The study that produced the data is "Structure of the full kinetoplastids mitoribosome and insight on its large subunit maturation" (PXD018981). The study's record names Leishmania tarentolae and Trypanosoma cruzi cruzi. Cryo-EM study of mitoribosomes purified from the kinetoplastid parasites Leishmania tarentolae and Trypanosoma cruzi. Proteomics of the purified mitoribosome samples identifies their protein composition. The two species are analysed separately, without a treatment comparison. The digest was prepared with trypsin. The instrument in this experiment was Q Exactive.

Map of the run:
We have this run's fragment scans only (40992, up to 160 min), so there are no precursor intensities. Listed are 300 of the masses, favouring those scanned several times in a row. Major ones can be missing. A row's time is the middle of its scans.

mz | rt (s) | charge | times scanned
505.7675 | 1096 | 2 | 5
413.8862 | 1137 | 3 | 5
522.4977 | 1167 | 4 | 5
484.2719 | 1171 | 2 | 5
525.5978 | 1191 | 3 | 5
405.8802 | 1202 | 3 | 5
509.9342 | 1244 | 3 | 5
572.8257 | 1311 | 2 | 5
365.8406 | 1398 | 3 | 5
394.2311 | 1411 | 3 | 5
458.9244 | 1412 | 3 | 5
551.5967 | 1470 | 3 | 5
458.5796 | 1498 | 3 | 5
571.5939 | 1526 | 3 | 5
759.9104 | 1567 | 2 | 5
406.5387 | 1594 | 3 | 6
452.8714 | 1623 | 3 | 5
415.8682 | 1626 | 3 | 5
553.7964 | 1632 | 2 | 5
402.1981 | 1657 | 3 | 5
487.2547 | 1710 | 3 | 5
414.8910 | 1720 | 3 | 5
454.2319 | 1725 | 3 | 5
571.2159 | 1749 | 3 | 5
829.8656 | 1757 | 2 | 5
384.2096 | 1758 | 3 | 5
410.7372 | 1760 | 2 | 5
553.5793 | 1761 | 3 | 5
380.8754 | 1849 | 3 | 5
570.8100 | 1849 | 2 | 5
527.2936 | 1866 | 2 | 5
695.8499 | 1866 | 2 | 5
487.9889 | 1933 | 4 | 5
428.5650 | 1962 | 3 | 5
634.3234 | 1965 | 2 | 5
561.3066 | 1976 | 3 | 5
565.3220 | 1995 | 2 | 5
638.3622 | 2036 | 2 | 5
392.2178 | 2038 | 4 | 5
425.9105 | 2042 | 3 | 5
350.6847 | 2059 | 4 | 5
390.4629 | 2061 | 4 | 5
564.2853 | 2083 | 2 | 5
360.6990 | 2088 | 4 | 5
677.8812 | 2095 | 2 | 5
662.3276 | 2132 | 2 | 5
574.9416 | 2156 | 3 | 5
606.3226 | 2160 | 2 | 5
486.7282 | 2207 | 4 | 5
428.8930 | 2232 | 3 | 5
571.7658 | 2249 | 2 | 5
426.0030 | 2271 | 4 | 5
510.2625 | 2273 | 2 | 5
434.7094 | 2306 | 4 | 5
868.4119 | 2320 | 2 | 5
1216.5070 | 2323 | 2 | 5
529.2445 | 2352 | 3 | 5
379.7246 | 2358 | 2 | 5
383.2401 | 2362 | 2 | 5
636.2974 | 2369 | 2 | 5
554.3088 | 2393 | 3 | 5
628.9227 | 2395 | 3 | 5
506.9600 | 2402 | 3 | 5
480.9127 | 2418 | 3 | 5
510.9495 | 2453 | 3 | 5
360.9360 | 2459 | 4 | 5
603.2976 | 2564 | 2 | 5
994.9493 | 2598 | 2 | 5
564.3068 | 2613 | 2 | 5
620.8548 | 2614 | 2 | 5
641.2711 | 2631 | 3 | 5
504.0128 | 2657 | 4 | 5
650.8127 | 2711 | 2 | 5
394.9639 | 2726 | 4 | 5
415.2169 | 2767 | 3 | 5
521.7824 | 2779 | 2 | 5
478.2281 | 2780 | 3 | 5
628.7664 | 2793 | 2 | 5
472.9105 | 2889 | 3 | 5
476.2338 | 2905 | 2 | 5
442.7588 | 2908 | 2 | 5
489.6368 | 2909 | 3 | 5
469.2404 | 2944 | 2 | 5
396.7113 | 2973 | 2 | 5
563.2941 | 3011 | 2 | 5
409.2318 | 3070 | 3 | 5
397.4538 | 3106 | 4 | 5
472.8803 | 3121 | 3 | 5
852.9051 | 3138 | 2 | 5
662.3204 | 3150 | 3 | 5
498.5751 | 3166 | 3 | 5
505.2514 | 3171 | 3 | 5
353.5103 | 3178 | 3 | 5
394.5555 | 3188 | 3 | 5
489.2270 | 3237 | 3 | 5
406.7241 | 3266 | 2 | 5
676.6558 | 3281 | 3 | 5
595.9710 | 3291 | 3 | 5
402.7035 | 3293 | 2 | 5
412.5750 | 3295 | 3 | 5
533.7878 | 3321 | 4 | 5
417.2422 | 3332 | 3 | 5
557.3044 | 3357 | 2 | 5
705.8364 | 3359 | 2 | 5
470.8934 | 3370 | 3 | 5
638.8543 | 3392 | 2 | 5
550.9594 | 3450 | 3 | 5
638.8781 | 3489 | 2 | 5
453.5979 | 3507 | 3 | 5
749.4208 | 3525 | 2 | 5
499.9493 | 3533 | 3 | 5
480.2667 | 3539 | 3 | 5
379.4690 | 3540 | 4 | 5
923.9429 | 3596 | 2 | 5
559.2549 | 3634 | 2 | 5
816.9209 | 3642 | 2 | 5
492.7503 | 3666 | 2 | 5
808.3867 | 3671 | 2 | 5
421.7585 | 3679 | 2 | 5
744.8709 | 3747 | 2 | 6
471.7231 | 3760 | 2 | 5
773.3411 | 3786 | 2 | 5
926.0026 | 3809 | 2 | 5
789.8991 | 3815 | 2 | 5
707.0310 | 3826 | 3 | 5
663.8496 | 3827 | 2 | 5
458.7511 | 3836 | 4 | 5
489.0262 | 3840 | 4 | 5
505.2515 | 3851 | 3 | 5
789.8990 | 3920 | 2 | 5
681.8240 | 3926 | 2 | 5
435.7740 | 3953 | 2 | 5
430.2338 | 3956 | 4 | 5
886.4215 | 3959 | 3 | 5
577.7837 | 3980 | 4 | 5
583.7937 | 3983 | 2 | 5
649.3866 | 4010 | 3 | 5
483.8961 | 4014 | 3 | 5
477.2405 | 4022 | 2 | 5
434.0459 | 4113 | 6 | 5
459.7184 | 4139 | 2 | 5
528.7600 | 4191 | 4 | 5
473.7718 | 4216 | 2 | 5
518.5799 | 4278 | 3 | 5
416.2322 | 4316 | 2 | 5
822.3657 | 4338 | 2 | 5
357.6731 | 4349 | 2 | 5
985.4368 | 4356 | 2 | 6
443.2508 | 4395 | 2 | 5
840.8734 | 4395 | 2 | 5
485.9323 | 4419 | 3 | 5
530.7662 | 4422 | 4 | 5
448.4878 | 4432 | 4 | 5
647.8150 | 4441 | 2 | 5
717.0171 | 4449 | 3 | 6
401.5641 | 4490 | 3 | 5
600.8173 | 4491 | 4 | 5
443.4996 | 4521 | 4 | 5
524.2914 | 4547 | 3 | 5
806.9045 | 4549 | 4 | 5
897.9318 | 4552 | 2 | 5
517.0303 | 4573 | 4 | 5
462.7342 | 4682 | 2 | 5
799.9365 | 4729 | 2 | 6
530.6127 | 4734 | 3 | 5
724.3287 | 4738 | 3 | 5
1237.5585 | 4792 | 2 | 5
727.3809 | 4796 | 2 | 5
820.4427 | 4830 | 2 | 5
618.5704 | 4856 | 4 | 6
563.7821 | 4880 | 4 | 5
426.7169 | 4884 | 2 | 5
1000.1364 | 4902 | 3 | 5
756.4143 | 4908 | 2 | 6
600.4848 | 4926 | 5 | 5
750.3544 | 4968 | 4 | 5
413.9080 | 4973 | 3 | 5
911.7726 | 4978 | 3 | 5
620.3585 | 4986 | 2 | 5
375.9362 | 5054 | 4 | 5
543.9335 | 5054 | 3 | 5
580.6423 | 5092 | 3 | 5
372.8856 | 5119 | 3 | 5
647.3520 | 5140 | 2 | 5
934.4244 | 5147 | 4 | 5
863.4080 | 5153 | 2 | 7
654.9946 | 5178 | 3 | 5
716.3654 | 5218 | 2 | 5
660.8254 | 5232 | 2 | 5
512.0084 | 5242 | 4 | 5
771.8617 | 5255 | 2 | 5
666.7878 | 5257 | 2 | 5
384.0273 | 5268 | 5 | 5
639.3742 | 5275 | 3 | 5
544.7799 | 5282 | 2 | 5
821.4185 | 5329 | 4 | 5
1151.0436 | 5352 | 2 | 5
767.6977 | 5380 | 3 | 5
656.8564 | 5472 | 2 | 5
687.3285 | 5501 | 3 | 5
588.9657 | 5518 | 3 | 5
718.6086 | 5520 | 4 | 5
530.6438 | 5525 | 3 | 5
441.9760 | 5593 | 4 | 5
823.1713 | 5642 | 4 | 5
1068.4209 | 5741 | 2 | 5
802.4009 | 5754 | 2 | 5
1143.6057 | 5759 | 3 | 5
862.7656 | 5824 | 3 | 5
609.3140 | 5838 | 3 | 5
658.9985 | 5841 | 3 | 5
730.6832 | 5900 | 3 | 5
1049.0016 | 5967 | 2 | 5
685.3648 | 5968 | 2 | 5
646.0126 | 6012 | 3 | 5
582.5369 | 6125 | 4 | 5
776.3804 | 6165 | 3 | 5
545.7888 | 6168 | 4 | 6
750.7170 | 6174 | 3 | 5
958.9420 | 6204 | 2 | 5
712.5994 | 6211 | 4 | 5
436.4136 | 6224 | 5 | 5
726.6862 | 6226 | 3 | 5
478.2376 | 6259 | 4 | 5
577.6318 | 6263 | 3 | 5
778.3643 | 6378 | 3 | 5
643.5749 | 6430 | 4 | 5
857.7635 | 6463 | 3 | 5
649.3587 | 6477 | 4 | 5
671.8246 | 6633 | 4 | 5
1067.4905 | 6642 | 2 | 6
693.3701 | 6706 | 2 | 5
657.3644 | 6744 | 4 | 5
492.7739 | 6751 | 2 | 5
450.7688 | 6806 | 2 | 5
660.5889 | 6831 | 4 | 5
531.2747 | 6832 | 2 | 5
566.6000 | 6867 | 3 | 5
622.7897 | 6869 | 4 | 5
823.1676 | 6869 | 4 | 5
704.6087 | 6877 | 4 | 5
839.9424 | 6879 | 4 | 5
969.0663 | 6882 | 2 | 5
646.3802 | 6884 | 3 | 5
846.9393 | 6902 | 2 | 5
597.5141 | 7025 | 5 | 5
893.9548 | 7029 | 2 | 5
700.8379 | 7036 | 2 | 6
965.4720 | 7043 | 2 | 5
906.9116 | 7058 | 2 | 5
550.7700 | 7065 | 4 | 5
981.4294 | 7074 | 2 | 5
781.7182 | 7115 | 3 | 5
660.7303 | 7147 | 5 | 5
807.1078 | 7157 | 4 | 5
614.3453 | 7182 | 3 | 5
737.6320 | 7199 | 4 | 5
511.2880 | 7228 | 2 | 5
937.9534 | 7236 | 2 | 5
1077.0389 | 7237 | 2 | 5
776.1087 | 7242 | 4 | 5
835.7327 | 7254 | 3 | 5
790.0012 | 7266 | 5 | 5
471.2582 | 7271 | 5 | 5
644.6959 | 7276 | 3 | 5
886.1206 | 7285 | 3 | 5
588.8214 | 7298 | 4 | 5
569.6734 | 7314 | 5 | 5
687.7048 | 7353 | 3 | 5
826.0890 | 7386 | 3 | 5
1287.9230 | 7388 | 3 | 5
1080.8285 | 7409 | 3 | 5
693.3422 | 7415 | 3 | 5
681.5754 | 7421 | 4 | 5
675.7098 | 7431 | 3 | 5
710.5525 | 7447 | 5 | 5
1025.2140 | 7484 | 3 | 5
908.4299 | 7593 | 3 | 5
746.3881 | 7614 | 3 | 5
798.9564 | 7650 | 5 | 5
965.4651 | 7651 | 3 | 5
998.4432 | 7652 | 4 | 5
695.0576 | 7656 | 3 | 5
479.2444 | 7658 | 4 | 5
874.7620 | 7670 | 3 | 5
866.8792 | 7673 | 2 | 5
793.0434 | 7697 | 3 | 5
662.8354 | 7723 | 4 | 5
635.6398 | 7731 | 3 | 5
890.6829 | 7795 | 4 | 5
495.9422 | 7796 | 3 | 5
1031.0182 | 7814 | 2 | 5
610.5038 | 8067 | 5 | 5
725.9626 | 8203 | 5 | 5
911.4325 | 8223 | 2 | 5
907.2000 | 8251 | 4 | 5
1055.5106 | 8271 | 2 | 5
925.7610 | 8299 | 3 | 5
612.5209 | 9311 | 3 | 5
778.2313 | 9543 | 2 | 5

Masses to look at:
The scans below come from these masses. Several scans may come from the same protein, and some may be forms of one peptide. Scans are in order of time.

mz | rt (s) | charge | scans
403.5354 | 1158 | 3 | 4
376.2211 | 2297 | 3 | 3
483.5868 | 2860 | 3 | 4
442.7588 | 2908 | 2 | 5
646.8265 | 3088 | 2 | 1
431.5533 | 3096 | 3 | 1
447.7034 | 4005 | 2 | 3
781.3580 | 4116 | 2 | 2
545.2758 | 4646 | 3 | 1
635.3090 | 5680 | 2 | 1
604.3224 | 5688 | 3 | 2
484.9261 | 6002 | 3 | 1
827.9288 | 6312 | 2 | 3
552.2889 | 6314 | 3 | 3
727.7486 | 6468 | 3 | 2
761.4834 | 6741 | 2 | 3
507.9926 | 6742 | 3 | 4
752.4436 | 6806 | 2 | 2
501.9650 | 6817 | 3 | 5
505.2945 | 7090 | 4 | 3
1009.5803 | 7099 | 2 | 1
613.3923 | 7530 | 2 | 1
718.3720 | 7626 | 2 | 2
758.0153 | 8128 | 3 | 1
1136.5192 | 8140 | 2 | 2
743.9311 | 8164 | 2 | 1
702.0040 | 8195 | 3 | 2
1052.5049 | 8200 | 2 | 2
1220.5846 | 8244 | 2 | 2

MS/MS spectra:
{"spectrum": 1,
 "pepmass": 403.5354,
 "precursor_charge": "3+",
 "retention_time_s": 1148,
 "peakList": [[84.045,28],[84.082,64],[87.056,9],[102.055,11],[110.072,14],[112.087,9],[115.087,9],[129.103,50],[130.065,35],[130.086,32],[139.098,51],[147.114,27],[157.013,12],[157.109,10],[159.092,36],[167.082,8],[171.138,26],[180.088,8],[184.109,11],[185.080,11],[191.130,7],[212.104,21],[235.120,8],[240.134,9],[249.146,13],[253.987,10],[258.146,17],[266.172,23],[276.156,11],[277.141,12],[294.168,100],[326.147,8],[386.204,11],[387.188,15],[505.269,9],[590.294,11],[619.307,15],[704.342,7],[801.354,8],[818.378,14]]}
Matched peaks:
147.114,y1+
276.156,y2+
590.294,y4+
704.342,y5+
818.378,y6+
294.168,b2+
505.269,b4+
619.307,b5+
129.103,y1-H2O+
130.086,y1-NH3+
258.146,y2-H2O+
386.204,y3-H2O+
387.188,y3-NH3+
801.354,y6-NH3+
277.141,b2-NH3+
266.172,a2+
184.109,internal-PN-CO
212.104,internal-PN
235.120,internal-HP
326.147,internal-PNN
84.045,Imm-E-H2O
84.082,Imm-K-NH3
87.056,Imm-N
102.055,Imm-E
110.072,Imm-H
112.087,Imm-R-NH3
159.092,Imm-W
Interpretation: RHPNNWQEK
Certainty: 0.99
Alternatives: none
From: Mitochondrial RNA binding complex 1 subunit (LtaPh_2119400, A0A640KLW5)

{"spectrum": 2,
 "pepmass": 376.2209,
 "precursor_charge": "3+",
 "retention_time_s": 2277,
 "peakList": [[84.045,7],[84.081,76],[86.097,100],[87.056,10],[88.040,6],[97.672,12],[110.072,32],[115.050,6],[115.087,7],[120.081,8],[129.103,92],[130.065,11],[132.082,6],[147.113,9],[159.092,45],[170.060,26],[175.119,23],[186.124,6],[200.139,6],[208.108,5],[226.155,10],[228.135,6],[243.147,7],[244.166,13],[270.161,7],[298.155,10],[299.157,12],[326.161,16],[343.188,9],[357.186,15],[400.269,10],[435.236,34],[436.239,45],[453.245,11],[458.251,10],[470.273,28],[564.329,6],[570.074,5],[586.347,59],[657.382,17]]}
Matched peaks:
147.113,y1+
244.166,y2+
400.269,y3+
586.347,y4+
657.382,y5+
115.050,b2+
243.147,b3+
357.186,b4+
470.273,b5+
129.103,y1-H2O+
226.155,y2-H2O+
453.245,b5-NH3+
87.056,a2+
84.081,Imm-K-NH3
86.097,Imm-L/I
159.092,Imm-W
Interpretation: GGKNLAWRPK
Certainty: 0.99
Alternatives: none
From: Mitochondrial RNA binding complex 1 subunit (LtaPh_2119400, A0A640KLW5)

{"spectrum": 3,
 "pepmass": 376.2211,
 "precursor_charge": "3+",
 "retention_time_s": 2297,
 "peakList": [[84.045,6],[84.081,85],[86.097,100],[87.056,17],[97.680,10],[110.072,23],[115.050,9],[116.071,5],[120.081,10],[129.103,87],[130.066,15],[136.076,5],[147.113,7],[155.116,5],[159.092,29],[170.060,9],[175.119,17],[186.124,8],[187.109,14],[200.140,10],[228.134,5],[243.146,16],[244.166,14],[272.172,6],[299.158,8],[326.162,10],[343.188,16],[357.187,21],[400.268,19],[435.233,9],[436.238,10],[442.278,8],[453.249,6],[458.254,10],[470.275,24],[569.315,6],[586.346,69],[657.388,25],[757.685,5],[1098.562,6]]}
The same precursor as scan 2 and at about the same time. Shared peaks include that scan's b3+, b4+, b5+, y1+, y2+, y3+, y4+ and y5+.
Matched peaks:
147.113,y1+
244.166,y2+
400.268,y3+
586.346,y4+
657.388,y5+
115.050,b2+
243.146,b3+
357.187,b4+
470.275,b5+
129.103,y1-H2O+
569.315,y4-NH3+
453.249,b5-NH3+
87.056,a2+
442.278,a5+
186.124,internal-GK
200.140,internal-NL-CO
228.134,internal-NL
343.188,internal-WR
84.081,Imm-K-NH3
86.097,Imm-L/I
159.092,Imm-W
Interpretation: GGKNLAWRPK
Certainty: 0.99
Alternatives: none
From: Mitochondrial RNA binding complex 1 subunit (LtaPh_2119400, A0A640KLW5)

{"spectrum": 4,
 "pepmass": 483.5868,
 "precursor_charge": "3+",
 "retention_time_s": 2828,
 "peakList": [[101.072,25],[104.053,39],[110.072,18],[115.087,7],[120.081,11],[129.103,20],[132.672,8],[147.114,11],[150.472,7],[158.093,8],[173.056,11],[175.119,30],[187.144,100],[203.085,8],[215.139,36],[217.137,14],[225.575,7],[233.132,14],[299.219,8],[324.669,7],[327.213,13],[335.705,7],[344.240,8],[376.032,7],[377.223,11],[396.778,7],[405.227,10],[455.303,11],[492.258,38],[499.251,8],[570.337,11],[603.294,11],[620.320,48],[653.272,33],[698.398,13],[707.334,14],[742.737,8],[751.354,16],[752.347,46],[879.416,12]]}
Matched peaks:
175.119,y1+
405.227,y3+
492.258,y4+
620.320,y5+
751.354,y6+
879.416,y8+
327.213,b3+
455.303,b4+
570.337,b5+
698.398,b7+
158.093,y1-NH3+
603.294,y5-NH3+
299.219,a3+
101.072,Imm-Q
104.053,Imm-M
Interpretation: RAVKDGAMQSVMR
Certainty: 0.99
Alternatives: none
From: Mitochondrial RNA binding complex 1 subunit (LtaPh_2119400, A0A640KLW5)

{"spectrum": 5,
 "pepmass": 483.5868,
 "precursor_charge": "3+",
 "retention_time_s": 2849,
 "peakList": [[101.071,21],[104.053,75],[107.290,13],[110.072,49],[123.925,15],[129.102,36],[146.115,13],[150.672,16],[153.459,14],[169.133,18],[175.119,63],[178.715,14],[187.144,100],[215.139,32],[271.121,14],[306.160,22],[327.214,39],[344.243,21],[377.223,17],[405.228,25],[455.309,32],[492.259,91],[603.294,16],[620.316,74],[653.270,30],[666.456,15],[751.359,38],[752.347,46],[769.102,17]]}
The same precursor as scan 4 and at about the same time. Recurring here: scan 4's b3+, b4+, y1+, y3+, y4+, y5+ and y6+.
Matched peaks:
175.119,y1+
306.160,y2+
405.228,y3+
492.259,y4+
620.316,y5+
751.359,y6+
327.214,b3+
455.309,b4+
603.294,y5-NH3+
101.071,Imm-Q
104.053,Imm-M
Interpretation: RAVKDGAMQSVMR
Certainty: 0.99
Alternatives: none
From: Mitochondrial RNA binding complex 1 subunit (LtaPh_2119400, A0A640KLW5)

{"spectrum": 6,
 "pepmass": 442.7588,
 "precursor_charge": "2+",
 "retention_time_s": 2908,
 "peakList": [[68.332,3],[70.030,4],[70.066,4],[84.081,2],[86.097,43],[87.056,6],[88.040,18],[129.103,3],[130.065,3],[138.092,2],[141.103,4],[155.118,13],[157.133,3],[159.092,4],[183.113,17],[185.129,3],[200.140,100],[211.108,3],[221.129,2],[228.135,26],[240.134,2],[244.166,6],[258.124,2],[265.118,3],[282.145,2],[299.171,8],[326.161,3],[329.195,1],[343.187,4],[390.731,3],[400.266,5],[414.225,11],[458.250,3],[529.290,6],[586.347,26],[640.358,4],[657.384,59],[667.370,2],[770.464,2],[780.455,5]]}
Relative to scan 2, the neutral mass is about 242.14 Da lighter. Recurring here: that scan's y2+, y3+, y4+ and y5+. Shifted by that mass: scan 2's b5+ to 228.135 (b2+ here).
Matched peaks:
244.166,y2+
400.266,y3+
586.347,y4+
657.384,y5+
329.195,y5++
770.464,y6+
228.135,b2+
299.171,b3+
129.103,y1-H2O+
640.358,y5-NH3+
211.108,b2-NH3+
282.145,b3-NH3+
87.056,a1+
200.140,a2+
157.133,internal-LA-CO
185.129,internal-LA
258.124,internal-AW
343.187,internal-WR
414.225,internal-AWR
70.066,Imm-P
84.081,Imm-K-NH3
86.097,Imm-L/I
159.092,Imm-W
Interpretation: NLAWRPK
Certainty: 0.99
Alternatives: none
From: Mitochondrial RNA binding complex 1 subunit (LtaPh_2119400, A0A640KLW5)

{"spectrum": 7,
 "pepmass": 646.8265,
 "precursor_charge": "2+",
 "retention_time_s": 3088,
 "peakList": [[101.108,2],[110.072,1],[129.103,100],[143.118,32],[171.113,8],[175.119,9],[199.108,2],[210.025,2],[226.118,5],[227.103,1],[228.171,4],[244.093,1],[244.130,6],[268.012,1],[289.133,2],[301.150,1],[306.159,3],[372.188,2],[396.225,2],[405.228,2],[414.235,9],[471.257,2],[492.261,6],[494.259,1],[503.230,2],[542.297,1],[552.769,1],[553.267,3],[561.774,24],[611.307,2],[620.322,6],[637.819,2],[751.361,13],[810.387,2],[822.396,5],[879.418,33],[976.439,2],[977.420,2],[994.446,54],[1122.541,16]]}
Compared with scan 4, the neutral mass is about 156.10 Da lighter. Shared peaks include that scan's y1+, y3+, y4+, y5+, y6+ and y8+. Moved by the same mass: scan 4's b3+ to 171.113 (b2+ here), b5+ to 414.235 (b4+ here), b7+ to 542.297 (b6+ here).
Matched peaks:
175.119,y1+
306.159,y2+
405.228,y3+
492.261,y4+
620.322,y5+
751.361,y6+
822.396,y7+
879.418,y8+
994.446,y9+
1122.541,y10+
561.774,y10++
611.307,y11++
171.113,b2+
414.235,b4+
471.257,b5+
542.297,b6+
289.133,y2-NH3+
976.439,y9-H2O+
977.420,y9-NH3+
552.769,y10-H2O++
396.225,b4-H2O+
143.118,a2+
637.819,parent-H2O++
228.171,internal-VK
244.093,internal-DGA
244.130,internal-KD
301.150,internal-KDG
372.188,internal-KDGA
101.108,Imm-K
Interpretation: AVKDGAMQSVMR
Certainty: 0.99
Alternatives: none
From: Mitochondrial RNA binding complex 1 subunit (LtaPh_2119400, A0A640KLW5)

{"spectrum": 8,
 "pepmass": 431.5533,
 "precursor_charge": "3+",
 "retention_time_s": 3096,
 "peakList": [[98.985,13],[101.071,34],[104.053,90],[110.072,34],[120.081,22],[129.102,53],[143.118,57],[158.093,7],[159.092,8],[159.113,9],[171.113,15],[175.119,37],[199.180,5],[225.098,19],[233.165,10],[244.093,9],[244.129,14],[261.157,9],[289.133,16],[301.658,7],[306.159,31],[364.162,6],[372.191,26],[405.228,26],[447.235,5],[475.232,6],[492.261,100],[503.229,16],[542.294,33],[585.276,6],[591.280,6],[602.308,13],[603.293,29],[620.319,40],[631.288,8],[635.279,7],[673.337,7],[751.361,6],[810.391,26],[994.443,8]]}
The same neutral mass as scan 7, at another charge and at about the same time. Recurring here: that scan's b6+, y1+, y2+, y3+, y4+, y5+, y6+ and y9+.
Matched peaks:
175.119,y1+
306.159,y2+
405.228,y3+
492.261,y4+
620.319,y5+
751.361,y6+
994.443,y9+
171.113,b2+
542.294,b6+
673.337,b7+
158.093,y1-NH3+
289.133,y2-NH3+
475.232,y4-NH3+
602.308,y5-H2O+
603.293,y5-NH3+
301.658,y5-H2O++
143.118,a2+
244.093,internal-DGA
244.129,internal-KD
372.191,internal-KDGA
101.071,Imm-Q
104.053,Imm-M
Interpretation: AVKDGAMQSVMR
Certainty: 0.99
Alternatives: none
From: Mitochondrial RNA binding complex 1 subunit (LtaPh_2119400, A0A640KLW5)

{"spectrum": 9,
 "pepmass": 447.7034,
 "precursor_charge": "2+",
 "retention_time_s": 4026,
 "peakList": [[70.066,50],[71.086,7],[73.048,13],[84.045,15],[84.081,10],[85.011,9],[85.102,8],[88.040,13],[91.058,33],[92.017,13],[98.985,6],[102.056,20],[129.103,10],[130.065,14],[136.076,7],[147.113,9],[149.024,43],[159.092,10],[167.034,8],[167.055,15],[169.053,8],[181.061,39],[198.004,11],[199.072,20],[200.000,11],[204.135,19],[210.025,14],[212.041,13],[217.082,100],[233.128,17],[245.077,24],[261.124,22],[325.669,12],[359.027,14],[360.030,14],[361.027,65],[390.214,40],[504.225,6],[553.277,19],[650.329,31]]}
Matched peaks:
147.113,y1+
204.135,y2+
390.214,y3+
553.277,y4+
650.329,y5+
325.669,y5++
245.077,b2+
129.103,y1-H2O+
88.040,a1+
217.082,a2+
233.128,internal-PY-CO
261.124,internal-PY
504.225,internal-PYWG
70.066,Imm-P
84.045,Imm-E-H2O
84.081,Imm-K-NH3
102.056,Imm-E
136.076,Imm-Y
159.092,Imm-W
Interpretation: DEPYWGK
Certainty: 0.99
Alternatives: none
From: Mitochondrial RNA binding complex 1 subunit (LtaPh_2119400, A0A640KLW5)

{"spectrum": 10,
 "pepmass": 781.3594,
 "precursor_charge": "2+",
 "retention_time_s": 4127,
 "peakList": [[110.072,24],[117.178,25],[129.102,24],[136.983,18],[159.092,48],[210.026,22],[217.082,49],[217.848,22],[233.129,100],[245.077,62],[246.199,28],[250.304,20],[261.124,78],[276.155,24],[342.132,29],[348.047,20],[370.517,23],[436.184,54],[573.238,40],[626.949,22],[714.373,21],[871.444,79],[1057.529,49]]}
Compared with scan 9, the neutral mass is about 667.31 Da heavier. The peaks in common include that scan's b2+. Shifted by that mass: that scan's y2+ to 871.444 (y7+ here), y3+ to 1057.529 (y8+ here).
Matched peaks:
276.155,y2+
436.184,y3+
573.238,y4+
871.444,y7+
1057.529,y8+
245.077,b2+
342.132,b3+
129.102,y1-H2O+
217.082,a2+
233.129,internal-PY-CO
261.124,internal-PY
110.072,Imm-H
159.092,Imm-W
Interpretation: DEPYWGKLHC(+57.02)EK
Certainty: 0.99
Alternatives: none
From: Mitochondrial RNA binding complex 1 subunit (LtaPh_2119400, A0A640KLW5)

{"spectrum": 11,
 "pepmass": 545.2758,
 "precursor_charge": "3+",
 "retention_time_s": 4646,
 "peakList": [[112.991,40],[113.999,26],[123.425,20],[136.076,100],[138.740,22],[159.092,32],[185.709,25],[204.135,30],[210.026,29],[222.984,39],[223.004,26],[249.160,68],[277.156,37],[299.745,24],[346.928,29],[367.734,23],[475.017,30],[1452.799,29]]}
Matched peaks: none
Interpretation: not identified

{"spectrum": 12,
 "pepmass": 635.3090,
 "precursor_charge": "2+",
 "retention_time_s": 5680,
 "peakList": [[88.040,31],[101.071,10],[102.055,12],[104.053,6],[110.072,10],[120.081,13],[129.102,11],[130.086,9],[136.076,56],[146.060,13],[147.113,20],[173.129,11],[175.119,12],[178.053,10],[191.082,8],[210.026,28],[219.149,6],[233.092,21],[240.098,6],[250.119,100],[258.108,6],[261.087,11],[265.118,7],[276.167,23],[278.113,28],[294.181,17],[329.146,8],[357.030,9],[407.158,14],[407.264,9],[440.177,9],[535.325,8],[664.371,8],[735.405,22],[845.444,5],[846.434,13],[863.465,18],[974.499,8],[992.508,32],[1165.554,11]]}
Matched peaks:
147.113,y1+
294.181,y2+
407.264,y3+
535.325,y4+
664.371,y5+
735.405,y6+
863.465,y7+
992.508,y8+
278.113,b2+
407.158,b3+
129.102,y1-H2O+
130.086,y1-NH3+
846.434,y7-NH3+
974.499,y8-H2O+
261.087,b2-NH3+
250.119,a2+
240.098,internal-EQ-H2O
258.108,internal-EQ
329.146,internal-EQA
101.071,Imm-Q
102.055,Imm-E
120.081,Imm-F
136.076,Imm-Y
Interpretation: NYEQAEQLFK
Certainty: 0.99
Alternatives: none
From: Mitochondrial RNA binding complex 1 subunit (LtaPh_2119400, A0A640KLW5)

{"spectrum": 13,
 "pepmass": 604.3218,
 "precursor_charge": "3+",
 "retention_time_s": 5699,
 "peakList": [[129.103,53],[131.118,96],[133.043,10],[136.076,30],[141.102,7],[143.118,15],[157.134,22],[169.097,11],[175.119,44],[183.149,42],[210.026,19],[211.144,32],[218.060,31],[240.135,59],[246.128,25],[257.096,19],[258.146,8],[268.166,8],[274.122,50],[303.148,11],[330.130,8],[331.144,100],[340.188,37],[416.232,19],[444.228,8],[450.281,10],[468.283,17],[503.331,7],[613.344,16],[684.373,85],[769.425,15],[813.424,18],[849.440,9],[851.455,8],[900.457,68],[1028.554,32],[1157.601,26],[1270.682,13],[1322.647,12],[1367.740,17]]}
Matched peaks:
175.119,y1+
450.281,y3+
613.344,y4+
813.424,y6+
900.457,y7+
1028.554,y8+
1157.601,y9+
1270.682,y10+
1367.740,y11+
769.425,y13++
849.440,y14++
274.122,b2+
331.144,b3+
444.228,b4+
246.128,a2+
303.148,a3+
416.232,a4+
183.149,internal-LP-CO
211.144,internal-LP
218.060,internal-C(+57.02)G
240.135,internal-EK-H2O
258.146,internal-EK
268.166,internal-GLP
340.188,internal-PLE
468.283,internal-PLEK
133.043,Imm-C(cam)
136.076,Imm-Y
Interpretation: LC(+57.02)GLPLEKSEAYFKR
Certainty: 0.99
Alternatives: none
From: Mitochondrial RNA binding complex 1 subunit (LtaPh_2119400, A0A640KLW5)

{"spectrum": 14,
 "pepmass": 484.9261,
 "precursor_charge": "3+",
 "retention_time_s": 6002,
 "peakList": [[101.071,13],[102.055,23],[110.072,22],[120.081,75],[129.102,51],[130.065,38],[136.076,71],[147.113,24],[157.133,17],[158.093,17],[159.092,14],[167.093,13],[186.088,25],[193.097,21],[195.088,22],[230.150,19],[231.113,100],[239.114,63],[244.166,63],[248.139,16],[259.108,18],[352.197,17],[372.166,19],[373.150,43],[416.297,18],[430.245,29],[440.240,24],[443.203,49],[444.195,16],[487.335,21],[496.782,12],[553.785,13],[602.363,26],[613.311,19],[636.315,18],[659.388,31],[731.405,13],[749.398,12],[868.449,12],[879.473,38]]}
Matched peaks:
147.113,y1+
244.166,y2+
430.245,y3+
659.388,y5+
879.473,y7+
440.240,y7++
496.782,y8++
129.102,y1-H2O+
259.108,b2-NH3+
372.166,b3-H2O+
373.150,b3-NH3+
443.203,b4-H2O+
613.311,b6-H2O+
101.071,a1+
248.139,a2+
158.093,internal-NA-CO
186.088,internal-NA
230.150,internal-TK
120.081,Imm-F
136.076,Imm-Y
159.092,Imm-W
Interpretation: QFNALGYTKWPK
Certainty: 0.99
Alternatives: none
From: Mitochondrial RNA binding complex 1 subunit (LtaPh_2119400, A0A640KLW5)
Likely co-fragmented peptide: THLSGPLRDEVEDALRK (4+), giving b2+ 239.114, b3+ 352.197, y3+ 416.297, y4+ 487.335, y5+ 602.363, y6+ 731.405

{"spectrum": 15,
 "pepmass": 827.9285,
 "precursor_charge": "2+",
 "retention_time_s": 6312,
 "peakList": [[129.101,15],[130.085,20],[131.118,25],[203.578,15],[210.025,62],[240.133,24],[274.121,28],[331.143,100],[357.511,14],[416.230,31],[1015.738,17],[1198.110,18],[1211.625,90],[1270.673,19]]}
Relative to scan 13, the neutral mass is about 156.10 Da lighter. Recurring here: scan 13's b2+ and b3+. Shifted by that mass: scan 13's y11+ to 1211.625 (y10+ here).
Matched peaks:
1211.625,y10+
274.121,b2+
331.143,b3+
129.101,y1-H2O+
130.085,y1-NH3+
Interpretation: LC(+57.02)GLPLEKSEAYFK
Certainty: 0.60
Alternatives: none
From: Mitochondrial RNA binding complex 1 subunit (LtaPh_2119400, A0A640KLW5), if the peptide is right

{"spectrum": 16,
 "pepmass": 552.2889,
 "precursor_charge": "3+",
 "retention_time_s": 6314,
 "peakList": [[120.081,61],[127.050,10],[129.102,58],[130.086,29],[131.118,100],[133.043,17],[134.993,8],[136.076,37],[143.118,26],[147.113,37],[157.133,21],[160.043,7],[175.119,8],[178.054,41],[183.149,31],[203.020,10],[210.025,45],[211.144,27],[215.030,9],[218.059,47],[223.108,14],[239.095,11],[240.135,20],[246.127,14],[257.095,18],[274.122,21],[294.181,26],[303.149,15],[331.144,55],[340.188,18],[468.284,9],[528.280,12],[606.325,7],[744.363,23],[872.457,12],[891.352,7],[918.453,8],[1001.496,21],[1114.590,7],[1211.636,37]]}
Against scan 13, the neutral mass is about 156.10 Da lighter. The peaks in common include scan 13's b2+ and b3+. Moved by the same mass: that scan's y3+ to 294.181 (y2+ here), y7+ to 744.363 (y6+ here), y8+ to 872.457 (y7+ here), y9+ to 1001.496 (y8+ here), y10+ to 1114.590 (y9+ here).
Matched peaks:
147.113,y1+
294.181,y2+
528.280,y4+
744.363,y6+
872.457,y7+
1001.496,y8+
1114.590,y9+
1211.636,y10+
606.325,y10++
274.122,b2+
331.144,b3+
129.102,y1-H2O+
130.086,y1-NH3+
246.127,a2+
303.149,a3+
183.149,internal-LP-CO
211.144,internal-LP
218.059,internal-C(+57.02)G
340.188,internal-PLE
468.284,internal-PLEK
120.081,Imm-F
133.043,Imm-C(cam)
136.076,Imm-Y
Interpretation: LC(+57.02)GLPLEKSEAYFK
Certainty: 0.99
Alternatives: none
From: Mitochondrial RNA binding complex 1 subunit (LtaPh_2119400, A0A640KLW5)

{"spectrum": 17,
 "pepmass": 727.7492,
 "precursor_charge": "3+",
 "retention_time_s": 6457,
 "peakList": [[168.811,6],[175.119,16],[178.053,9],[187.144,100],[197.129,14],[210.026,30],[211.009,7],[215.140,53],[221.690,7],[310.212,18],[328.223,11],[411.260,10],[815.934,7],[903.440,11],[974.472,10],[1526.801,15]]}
Matched peaks:
175.119,y1+
903.440,y7+
974.472,y8+
1526.801,y13+
215.140,b2+
328.223,b3+
197.129,b2-H2O+
310.212,b3-H2O+
411.260,b4-H2O+
187.144,a2+
Interpretation: TIITLLPVVEKAPKENMER
Certainty: 0.90
Alternatives: none
From: Mitochondrial RNA binding complex 1 subunit (LtaPh_2119400, A0A640KLW5)

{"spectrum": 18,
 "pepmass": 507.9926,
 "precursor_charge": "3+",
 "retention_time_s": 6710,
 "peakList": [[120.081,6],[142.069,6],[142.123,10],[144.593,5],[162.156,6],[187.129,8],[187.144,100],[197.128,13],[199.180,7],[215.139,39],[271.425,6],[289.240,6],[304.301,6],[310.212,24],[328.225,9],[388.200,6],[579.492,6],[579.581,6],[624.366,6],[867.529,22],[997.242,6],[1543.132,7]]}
Against scan 17, the neutral mass is about 659.27 Da lighter. Recurring here: that scan's b2+ and b3+. Moved by the same mass: scan 17's y13+ to 867.529 (y8+ here).
Matched peaks:
867.529,y8+
215.139,b2+
328.225,b3+
197.128,b2-H2O+
310.212,b3-H2O+
187.144,a2+
Interpretation: TIITLLPVVEKAPK
Certainty: 0.60
Alternatives: none
From: Mitochondrial RNA binding complex 1 subunit (LtaPh_2119400, A0A640KLW5), if the peptide is right

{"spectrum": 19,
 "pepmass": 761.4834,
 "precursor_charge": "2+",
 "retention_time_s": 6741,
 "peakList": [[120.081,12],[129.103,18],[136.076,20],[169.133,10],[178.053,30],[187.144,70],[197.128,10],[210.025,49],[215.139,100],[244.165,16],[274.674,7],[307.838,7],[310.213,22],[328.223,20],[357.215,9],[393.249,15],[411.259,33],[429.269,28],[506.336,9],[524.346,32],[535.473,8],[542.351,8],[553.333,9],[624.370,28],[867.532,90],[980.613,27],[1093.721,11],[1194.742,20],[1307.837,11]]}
Compared with scan 17, this peptide measures about 659.27 Da lighter. The peaks in common include that scan's b2+ and b3+. Moved by the same mass: that scan's y7+ to 244.165 (y2+ here), y13+ to 867.532 (y8+ here).
Matched peaks:
244.165,y2+
867.532,y8+
980.613,y9+
1194.742,y11+
1307.837,y12+
215.139,b2+
328.223,b3+
429.269,b4+
542.351,b5+
129.103,y1-H2O+
197.128,b2-H2O+
310.213,b3-H2O+
411.259,b4-H2O+
524.346,b5-H2O+
187.144,a2+
357.215,internal-VEK
553.333,internal-PVVEK
624.370,internal-PVVEKA
Interpretation: TIITLLPVVEKAPK
Certainty: 0.90
Alternatives: none
From: Mitochondrial RNA binding complex 1 subunit (LtaPh_2119400, A0A640KLW5)

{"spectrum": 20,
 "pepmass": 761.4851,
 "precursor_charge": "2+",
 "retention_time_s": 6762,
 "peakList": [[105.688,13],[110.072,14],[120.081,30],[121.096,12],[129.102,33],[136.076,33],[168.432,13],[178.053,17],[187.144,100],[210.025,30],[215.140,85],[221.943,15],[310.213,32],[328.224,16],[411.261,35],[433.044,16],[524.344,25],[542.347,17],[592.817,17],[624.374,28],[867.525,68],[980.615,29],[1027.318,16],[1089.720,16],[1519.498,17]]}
Same precursor as scan 19 and at about the same time. Shared peaks include scan 19's b2+, b3+, y8+ and y9+.
Matched peaks:
867.525,y8+
980.615,y9+
215.140,b2+
328.224,b3+
129.102,y1-H2O+
310.213,b3-H2O+
411.261,b4-H2O+
524.344,b5-H2O+
187.144,a2+
624.374,internal-PVVEKA
Interpretation: TIITLLPVVEKAPK
Certainty: 0.90
Alternatives: none
From: Mitochondrial RNA binding complex 1 subunit (LtaPh_2119400, A0A640KLW5)

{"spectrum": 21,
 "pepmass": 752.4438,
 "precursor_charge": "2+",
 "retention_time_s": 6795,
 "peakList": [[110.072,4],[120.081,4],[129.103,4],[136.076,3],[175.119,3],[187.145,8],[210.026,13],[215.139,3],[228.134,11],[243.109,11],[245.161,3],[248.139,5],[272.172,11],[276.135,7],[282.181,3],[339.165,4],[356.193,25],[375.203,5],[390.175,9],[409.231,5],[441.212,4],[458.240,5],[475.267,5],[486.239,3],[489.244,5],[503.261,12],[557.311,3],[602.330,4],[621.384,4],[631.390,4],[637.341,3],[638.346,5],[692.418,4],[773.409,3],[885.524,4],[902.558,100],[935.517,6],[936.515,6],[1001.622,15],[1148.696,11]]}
Matched peaks:
175.119,y1+
272.172,y2+
409.231,y3+
621.384,y5+
692.418,y6+
902.558,y8+
1001.622,y9+
1148.696,y10+
228.134,b2+
356.193,b3+
503.261,b4+
602.330,b5+
885.524,y8-NH3+
339.165,b3-NH3+
486.239,b4-NH3+
475.267,a4+
243.109,internal-NQ
248.139,internal-QF-CO
276.135,internal-QF
282.181,internal-PLA
375.203,internal-QFV
390.175,internal-NQF
489.244,internal-NQFV
631.390,internal-PLALVH
110.072,Imm-H
120.081,Imm-F
Interpretation: LNQFVPLALVHPR
Certainty: 0.99
Alternatives: none
From: Mitochondrial RNA binding complex 1 subunit (LtaPh_2119400, A0A640KLW5)

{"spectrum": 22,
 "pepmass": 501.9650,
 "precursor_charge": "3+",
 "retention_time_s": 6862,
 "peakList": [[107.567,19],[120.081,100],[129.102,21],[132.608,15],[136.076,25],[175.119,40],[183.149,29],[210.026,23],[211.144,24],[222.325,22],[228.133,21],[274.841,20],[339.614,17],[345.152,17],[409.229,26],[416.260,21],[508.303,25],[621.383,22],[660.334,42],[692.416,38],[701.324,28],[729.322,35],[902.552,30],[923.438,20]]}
The same neutral mass as scan 21, in a different charge state. Recurring here: that scan's b2+, y1+, y3+, y5+, y6+ and y8+.
Matched peaks:
175.119,y1+
409.229,y3+
508.303,y4+
621.383,y5+
692.416,y6+
902.552,y8+
228.133,b2+
183.149,internal-PL-CO
211.144,internal-PL
120.081,Imm-F
Interpretation: LNQFVPLALVHPR
Certainty: 0.99
Alternatives: none
From: Mitochondrial RNA binding complex 1 subunit (LtaPh_2119400, A0A640KLW5)

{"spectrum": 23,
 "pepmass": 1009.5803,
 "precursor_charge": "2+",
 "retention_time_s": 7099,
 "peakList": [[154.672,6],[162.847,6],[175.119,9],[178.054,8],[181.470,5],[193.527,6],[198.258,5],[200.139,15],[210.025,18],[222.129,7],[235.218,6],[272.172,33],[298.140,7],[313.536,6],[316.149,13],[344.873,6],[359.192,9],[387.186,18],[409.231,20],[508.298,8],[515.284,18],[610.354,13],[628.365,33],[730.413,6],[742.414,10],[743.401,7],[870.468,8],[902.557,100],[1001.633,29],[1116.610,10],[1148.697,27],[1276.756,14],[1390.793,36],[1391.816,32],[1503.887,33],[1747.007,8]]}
Relative to scan 22, this peptide measures about 514.27 Da heavier. Shared peaks include that scan's y1+, y3+, y4+ and y8+. Shifted by that mass: that scan's b2+ to 742.414 (b7+ here).
Matched peaks:
175.119,y1+
272.172,y2+
409.231,y3+
508.298,y4+
902.557,y8+
1001.633,y9+
1148.697,y10+
1276.756,y11+
1390.793,y12+
1503.887,y13+
316.149,b3+
387.186,b4+
515.284,b5+
628.365,b6+
742.414,b7+
870.468,b8+
1116.610,b10+
1747.007,b16+
298.140,b3-H2O+
610.354,b6-H2O+
359.192,a4+
200.139,internal-AK
Interpretation: ISDAKLNQFVPLALVHPR
Certainty: 0.99
Alternatives: none
From: Mitochondrial RNA binding complex 1 subunit (LtaPh_2119400, A0A640KLW5)

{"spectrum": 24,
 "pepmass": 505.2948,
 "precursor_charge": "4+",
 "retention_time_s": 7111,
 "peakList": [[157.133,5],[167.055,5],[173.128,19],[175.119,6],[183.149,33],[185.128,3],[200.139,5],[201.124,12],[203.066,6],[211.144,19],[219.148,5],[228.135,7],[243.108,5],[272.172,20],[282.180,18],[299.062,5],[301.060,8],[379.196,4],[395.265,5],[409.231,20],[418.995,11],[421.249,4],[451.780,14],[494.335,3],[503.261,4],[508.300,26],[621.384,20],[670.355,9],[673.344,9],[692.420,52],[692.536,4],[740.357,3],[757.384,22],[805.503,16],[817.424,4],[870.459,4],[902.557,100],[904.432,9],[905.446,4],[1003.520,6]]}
The same neutral mass as scan 23, in a different charge state and at about the same time. Shared peaks include that scan's y1+, y2+, y3+, y4+ and y8+.
Matched peaks:
175.119,y1+
272.172,y2+
409.231,y3+
508.300,y4+
621.384,y5+
692.420,y6+
805.503,y7+
902.557,y8+
451.780,y8++
201.124,b2+
173.128,a2+
157.133,internal-LA-CO
183.149,internal-PL-CO
185.128,internal-LA
200.139,internal-AK
203.066,internal-SD
211.144,internal-PL
228.135,internal-LN
243.108,internal-NQ
282.180,internal-PLA
395.265,internal-PLAL
494.335,internal-PLALV
503.261,internal-LNQF
Interpretation: ISDAKLNQFVPLALVHPR
Certainty: 0.99
Alternatives: none
From: Mitochondrial RNA binding complex 1 subunit (LtaPh_2119400, A0A640KLW5)

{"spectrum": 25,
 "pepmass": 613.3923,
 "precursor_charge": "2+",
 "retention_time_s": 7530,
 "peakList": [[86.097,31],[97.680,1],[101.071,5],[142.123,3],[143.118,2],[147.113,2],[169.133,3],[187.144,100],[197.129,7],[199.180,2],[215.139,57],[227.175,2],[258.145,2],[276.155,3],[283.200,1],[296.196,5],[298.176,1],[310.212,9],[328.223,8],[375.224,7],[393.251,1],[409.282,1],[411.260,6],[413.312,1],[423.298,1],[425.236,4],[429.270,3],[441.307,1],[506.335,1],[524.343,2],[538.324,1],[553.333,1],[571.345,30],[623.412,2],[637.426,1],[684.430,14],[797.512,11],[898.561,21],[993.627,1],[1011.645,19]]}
Relative to scan 19, the neutral mass is about 296.18 Da lighter. Recurring here: scan 19's b2+, b3+ and b4+. Moved by the same mass: that scan's y8+ to 571.345 (y5+ here), y9+ to 684.430 (y6+ here), y11+ to 898.561 (y8+ here), y12+ to 1011.645 (y9+ here).
Matched peaks:
147.113,y1+
276.155,y2+
375.224,y3+
571.345,y5+
684.430,y6+
797.512,y7+
898.561,y8+
1011.645,y9+
215.139,b2+
328.223,b3+
429.270,b4+
258.145,y2-H2O+
553.333,y5-H2O+
993.627,y9-H2O+
197.129,b2-H2O+
310.212,b3-H2O+
411.260,b4-H2O+
524.343,b5-H2O+
637.426,b6-H2O+
187.144,a2+
199.180,internal-II-CO
227.175,internal-II
296.196,internal-PVV
409.282,internal-LPVV
423.298,internal-LLPV
441.307,internal-IITL
86.097,Imm-L/I
Interpretation: TIITLLPVVEK
Certainty: 0.99
Alternatives: none
From: Mitochondrial RNA binding complex 1 subunit (LtaPh_2119400, A0A640KLW5)

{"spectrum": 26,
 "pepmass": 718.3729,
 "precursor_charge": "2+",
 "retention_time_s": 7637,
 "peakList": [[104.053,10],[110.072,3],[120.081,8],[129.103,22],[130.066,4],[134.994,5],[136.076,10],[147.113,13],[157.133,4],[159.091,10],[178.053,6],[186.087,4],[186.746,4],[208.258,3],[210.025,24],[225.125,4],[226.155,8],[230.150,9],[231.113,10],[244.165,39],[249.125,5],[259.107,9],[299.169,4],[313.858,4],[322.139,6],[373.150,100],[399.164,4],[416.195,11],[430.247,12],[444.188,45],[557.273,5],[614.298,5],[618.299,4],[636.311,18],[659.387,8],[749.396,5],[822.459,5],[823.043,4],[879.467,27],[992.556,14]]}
Relative to scan 14, the neutral mass is about 17.03 Da lighter. Recurring here: that scan's y1+, y2+, y3+, y5+ and y7+.
Matched peaks:
147.113,y1+
244.165,y2+
430.247,y3+
659.387,y5+
822.459,y6+
879.467,y7+
992.556,y8+
259.107,b2+
373.150,b3+
444.188,b4+
557.273,b5+
614.298,b6+
129.103,y1-H2O+
226.155,y2-H2O+
636.311,b11-H2O++
231.113,a2+
416.195,a4+
186.087,internal-NA
230.150,internal-TK
299.169,internal-NAL
322.139,internal-GYT
120.081,Imm-F
136.076,Imm-Y
159.091,Imm-W
Interpretation: (-17.03)-QFNALGYTKWPK
Certainty: 0.99
Alternatives: none
From: Mitochondrial RNA binding complex 1 subunit (LtaPh_2119400, A0A640KLW5)

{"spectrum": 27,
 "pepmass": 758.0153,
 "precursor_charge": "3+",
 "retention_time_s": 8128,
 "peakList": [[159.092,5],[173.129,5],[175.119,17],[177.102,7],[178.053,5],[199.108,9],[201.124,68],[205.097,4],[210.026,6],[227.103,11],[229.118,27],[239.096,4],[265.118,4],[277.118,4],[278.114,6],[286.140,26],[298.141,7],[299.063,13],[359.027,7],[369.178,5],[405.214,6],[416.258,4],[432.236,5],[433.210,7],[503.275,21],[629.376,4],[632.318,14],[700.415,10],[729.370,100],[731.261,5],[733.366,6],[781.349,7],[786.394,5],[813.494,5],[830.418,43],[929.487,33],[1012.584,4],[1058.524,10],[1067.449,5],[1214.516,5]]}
Matched peaks:
175.119,y1+
432.236,y3+
503.275,y4+
632.318,y5+
729.370,y6+
830.418,y7+
929.487,y8+
1058.524,y9+
229.118,b2+
286.140,b3+
433.210,b4+
781.349,b7+
1067.449,b10+
1214.516,b11+
201.124,a2+
405.214,a4+
177.102,internal-GF-CO
199.108,internal-TP
205.097,internal-GF
227.103,internal-PE
277.118,internal-FE
278.114,internal-YN
298.141,internal-PEA
369.178,internal-PEAA
159.092,Imm-W
Interpretation: DIGFYNAGDNFEVTPEAAWR
Certainty: 0.99
Alternatives: none
From: Mitochondrial RNA binding complex 1 subunit (LtaPh_2119400, A0A640KLW5)

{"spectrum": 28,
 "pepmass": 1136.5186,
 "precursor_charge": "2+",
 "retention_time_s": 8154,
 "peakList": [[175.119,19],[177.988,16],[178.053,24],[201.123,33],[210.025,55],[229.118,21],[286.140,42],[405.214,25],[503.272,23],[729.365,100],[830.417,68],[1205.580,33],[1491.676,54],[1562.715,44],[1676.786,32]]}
The same neutral mass as scan 27, at another charge and at about the same time. Shared peaks include that scan's b2+, b3+, y1+, y4+, y6+ and y7+.
Matched peaks:
175.119,y1+
503.272,y4+
729.365,y6+
830.417,y7+
1205.580,y10+
1491.676,y13+
1562.715,y14+
1676.786,y15+
229.118,b2+
286.140,b3+
201.123,a2+
Interpretation: DIGFYNAGDNFEVTPEAAWR
Certainty: 0.99
Alternatives: none
From: Mitochondrial RNA binding complex 1 subunit (LtaPh_2119400, A0A640KLW5)

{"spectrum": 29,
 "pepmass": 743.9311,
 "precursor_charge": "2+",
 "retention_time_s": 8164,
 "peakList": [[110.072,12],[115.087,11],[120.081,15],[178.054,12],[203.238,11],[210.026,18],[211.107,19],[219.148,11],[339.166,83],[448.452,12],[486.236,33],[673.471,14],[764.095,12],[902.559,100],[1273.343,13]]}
Matched peaks:
902.559,y8+
211.107,b2+
339.166,b3+
486.236,b4+
110.072,Imm-H
120.081,Imm-F
Interpretation: LN(-17.03)QFVPLALVHPR
Certainty: 0.35
Alternatives: none
From: Mitochondrial RNA binding complex 1 subunit (LtaPh_2119400, A0A640KLW5), if the peptide is right

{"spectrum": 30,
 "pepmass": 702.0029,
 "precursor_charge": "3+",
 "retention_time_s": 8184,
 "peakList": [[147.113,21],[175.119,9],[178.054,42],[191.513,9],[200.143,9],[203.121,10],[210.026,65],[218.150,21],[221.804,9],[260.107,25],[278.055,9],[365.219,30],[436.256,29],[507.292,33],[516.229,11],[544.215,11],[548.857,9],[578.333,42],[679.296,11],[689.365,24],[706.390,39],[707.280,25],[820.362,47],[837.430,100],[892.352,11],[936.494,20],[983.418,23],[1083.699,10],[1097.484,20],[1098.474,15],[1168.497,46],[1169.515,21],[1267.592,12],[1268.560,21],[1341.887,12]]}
Matched peaks:
147.113,y1+
218.150,y2+
365.219,y3+
436.256,y4+
507.292,y5+
578.333,y6+
706.390,y7+
837.430,y8+
936.494,y9+
544.215,b5+
707.280,b6+
820.362,b7+
983.418,b8+
1168.497,b10+
689.365,y7-NH3+
260.107,internal-MQ
Interpretation: YGADHYIYNAVMQAAAFAK
Certainty: 0.99
Alternatives: none
From: Mitochondrial RNA binding complex 1 subunit (LtaPh_2119400, A0A640KLW5)

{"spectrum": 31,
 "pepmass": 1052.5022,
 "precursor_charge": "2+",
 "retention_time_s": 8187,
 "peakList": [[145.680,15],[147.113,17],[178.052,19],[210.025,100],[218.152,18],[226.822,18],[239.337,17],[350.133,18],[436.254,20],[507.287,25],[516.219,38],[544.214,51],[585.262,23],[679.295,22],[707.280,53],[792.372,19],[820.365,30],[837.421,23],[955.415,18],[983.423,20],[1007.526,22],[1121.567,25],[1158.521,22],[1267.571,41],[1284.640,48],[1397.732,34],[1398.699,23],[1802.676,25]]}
The same neutral mass as scan 30, in a different charge state and at about the same time. Shared peaks include scan 30's b6+, b7+, b8+, y1+, y2+, y4+, y5+ and y8+.
Matched peaks:
147.113,y1+
218.152,y2+
436.254,y4+
507.287,y5+
837.421,y8+
1007.526,y10+
1121.567,y11+
1284.640,y12+
1397.732,y13+
544.214,b5+
707.280,b6+
820.365,b7+
983.423,b8+
1267.571,b11+
516.219,a5+
Interpretation: YGADHYIYNAVMQAAAFAK
Certainty: 0.99
Alternatives: none
From: Mitochondrial RNA binding complex 1 subunit (LtaPh_2119400, A0A640KLW5)

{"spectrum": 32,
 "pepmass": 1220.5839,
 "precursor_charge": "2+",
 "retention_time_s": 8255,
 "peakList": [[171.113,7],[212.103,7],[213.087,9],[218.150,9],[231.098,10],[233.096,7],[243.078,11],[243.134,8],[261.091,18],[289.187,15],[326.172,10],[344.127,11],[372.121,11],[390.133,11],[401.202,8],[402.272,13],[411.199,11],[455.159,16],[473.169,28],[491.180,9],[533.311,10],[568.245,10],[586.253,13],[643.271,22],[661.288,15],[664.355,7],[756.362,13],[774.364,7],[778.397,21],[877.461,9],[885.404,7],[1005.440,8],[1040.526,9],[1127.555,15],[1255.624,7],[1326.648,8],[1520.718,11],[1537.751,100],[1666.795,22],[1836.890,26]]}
Matched peaks:
218.150,y2+
289.187,y3+
402.272,y4+
533.311,y5+
664.355,y6+
778.397,y7+
877.461,y8+
1040.526,y9+
1127.555,y10+
1255.624,y11+
1326.648,y12+
1537.751,y14+
1666.795,y15+
1836.890,y17+
261.091,b2+
390.133,b3+
491.180,b4+
661.288,b6+
774.364,b7+
1520.718,y14-NH3+
243.078,b2-H2O+
372.121,b3-H2O+
473.169,b4-H2O+
586.253,b5-H2O+
643.271,b6-H2O+
756.362,b7-H2O+
885.404,b8-H2O+
233.096,a2+
171.113,internal-LG
212.103,internal-PN
213.087,internal-ET-H2O
231.098,internal-ET
243.134,internal-LE
401.202,internal-ETLG
411.199,internal-PNAQ
Interpretation: EMETLGLEPNAQSYVNMMLAAK
Certainty: 0.99
Alternatives: none
From: Mitochondrial RNA binding complex 1 subunit (LtaPh_2119400, A0A640KLW5)

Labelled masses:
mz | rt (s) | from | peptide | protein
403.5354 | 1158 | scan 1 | RHPNNWQEK | Mitochondrial RNA binding complex 1 subunit (A0A640KLW5)
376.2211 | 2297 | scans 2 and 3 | GGKNLAWRPK | Mitochondrial RNA binding complex 1 subunit (A0A640KLW5)
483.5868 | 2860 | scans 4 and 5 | RAVKDGAMQSVMR | Mitochondrial RNA binding complex 1 subunit (A0A640KLW5)
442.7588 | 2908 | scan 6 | NLAWRPK | Mitochondrial RNA binding complex 1 subunit (A0A640KLW5)
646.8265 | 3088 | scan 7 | AVKDGAMQSVMR | Mitochondrial RNA binding complex 1 subunit (A0A640KLW5)
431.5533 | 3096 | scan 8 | AVKDGAMQSVMR | Mitochondrial RNA binding complex 1 subunit (A0A640KLW5)
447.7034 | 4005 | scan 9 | DEPYWGK | Mitochondrial RNA binding complex 1 subunit (A0A640KLW5)
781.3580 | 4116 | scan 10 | DEPYWGKLHC(+57.02)EK | Mitochondrial RNA binding complex 1 subunit (A0A640KLW5)
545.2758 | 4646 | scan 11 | not assigned | -
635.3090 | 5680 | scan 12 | NYEQAEQLFK | Mitochondrial RNA binding complex 1 subunit (A0A640KLW5)
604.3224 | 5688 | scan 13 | LC(+57.02)GLPLEKSEAYFKR | Mitochondrial RNA binding complex 1 subunit (A0A640KLW5)
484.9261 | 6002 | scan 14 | QFNALGYTKWPK | Mitochondrial RNA binding complex 1 subunit (A0A640KLW5)
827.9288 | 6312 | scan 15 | LC(+57.02)GLPLEKSEAYFK (uncertain) | Mitochondrial RNA binding complex 1 subunit (A0A640KLW5), if the peptide is right
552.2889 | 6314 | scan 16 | LC(+57.02)GLPLEKSEAYFK | Mitochondrial RNA binding complex 1 subunit (A0A640KLW5)
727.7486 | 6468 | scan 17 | TIITLLPVVEKAPKENMER | Mitochondrial RNA binding complex 1 subunit (A0A640KLW5)
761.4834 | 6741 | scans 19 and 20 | TIITLLPVVEKAPK | Mitochondrial RNA binding complex 1 subunit (A0A640KLW5)
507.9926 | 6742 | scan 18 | TIITLLPVVEKAPK (uncertain) | Mitochondrial RNA binding complex 1 subunit (A0A640KLW5), if the peptide is right
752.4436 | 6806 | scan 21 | LNQFVPLALVHPR | Mitochondrial RNA binding complex 1 subunit (A0A640KLW5)
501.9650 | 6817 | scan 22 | LNQFVPLALVHPR | Mitochondrial RNA binding complex 1 subunit (A0A640KLW5)
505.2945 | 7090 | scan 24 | ISDAKLNQFVPLALVHPR | Mitochondrial RNA binding complex 1 subunit (A0A640KLW5)
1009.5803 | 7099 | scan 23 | ISDAKLNQFVPLALVHPR | Mitochondrial RNA binding complex 1 subunit (A0A640KLW5)
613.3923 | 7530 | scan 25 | TIITLLPVVEK | Mitochondrial RNA binding complex 1 subunit (A0A640KLW5)
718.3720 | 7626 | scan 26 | (-17.03)-QFNALGYTKWPK | Mitochondrial RNA binding complex 1 subunit (A0A640KLW5)
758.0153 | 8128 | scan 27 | DIGFYNAGDNFEVTPEAAWR | Mitochondrial RNA binding complex 1 subunit (A0A640KLW5)
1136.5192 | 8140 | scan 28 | DIGFYNAGDNFEVTPEAAWR | Mitochondrial RNA binding complex 1 subunit (A0A640KLW5)
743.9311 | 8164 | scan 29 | LN(-17.03)QFVPLALVHPR (only a guess) | Mitochondrial RNA binding complex 1 subunit (A0A640KLW5), if the peptide is right
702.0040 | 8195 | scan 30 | YGADHYIYNAVMQAAAFAK | Mitochondrial RNA binding complex 1 subunit (A0A640KLW5)
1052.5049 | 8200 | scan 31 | YGADHYIYNAVMQAAAFAK | Mitochondrial RNA binding complex 1 subunit (A0A640KLW5)
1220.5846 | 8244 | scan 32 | EMETLGLEPNAQSYVNMMLAAK | Mitochondrial RNA binding complex 1 subunit (A0A640KLW5)

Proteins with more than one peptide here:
- Scans 1, 2, 3, 4, 5, 6, 7, 8, 9, 10, 12, 13, 14, 16, 17, 19, 20, 21, 22, 23, 24, 25, 26, 27, 28, 30, 31 and 32: 19 peptides of Mitochondrial RNA binding complex 1 subunit (LtaPh_2119400, A0A640KLW5). These scans cover residues 23-91, 98-128 and 140-217 of its 340 residues. Scans 15, 18 and 29 may belong here too.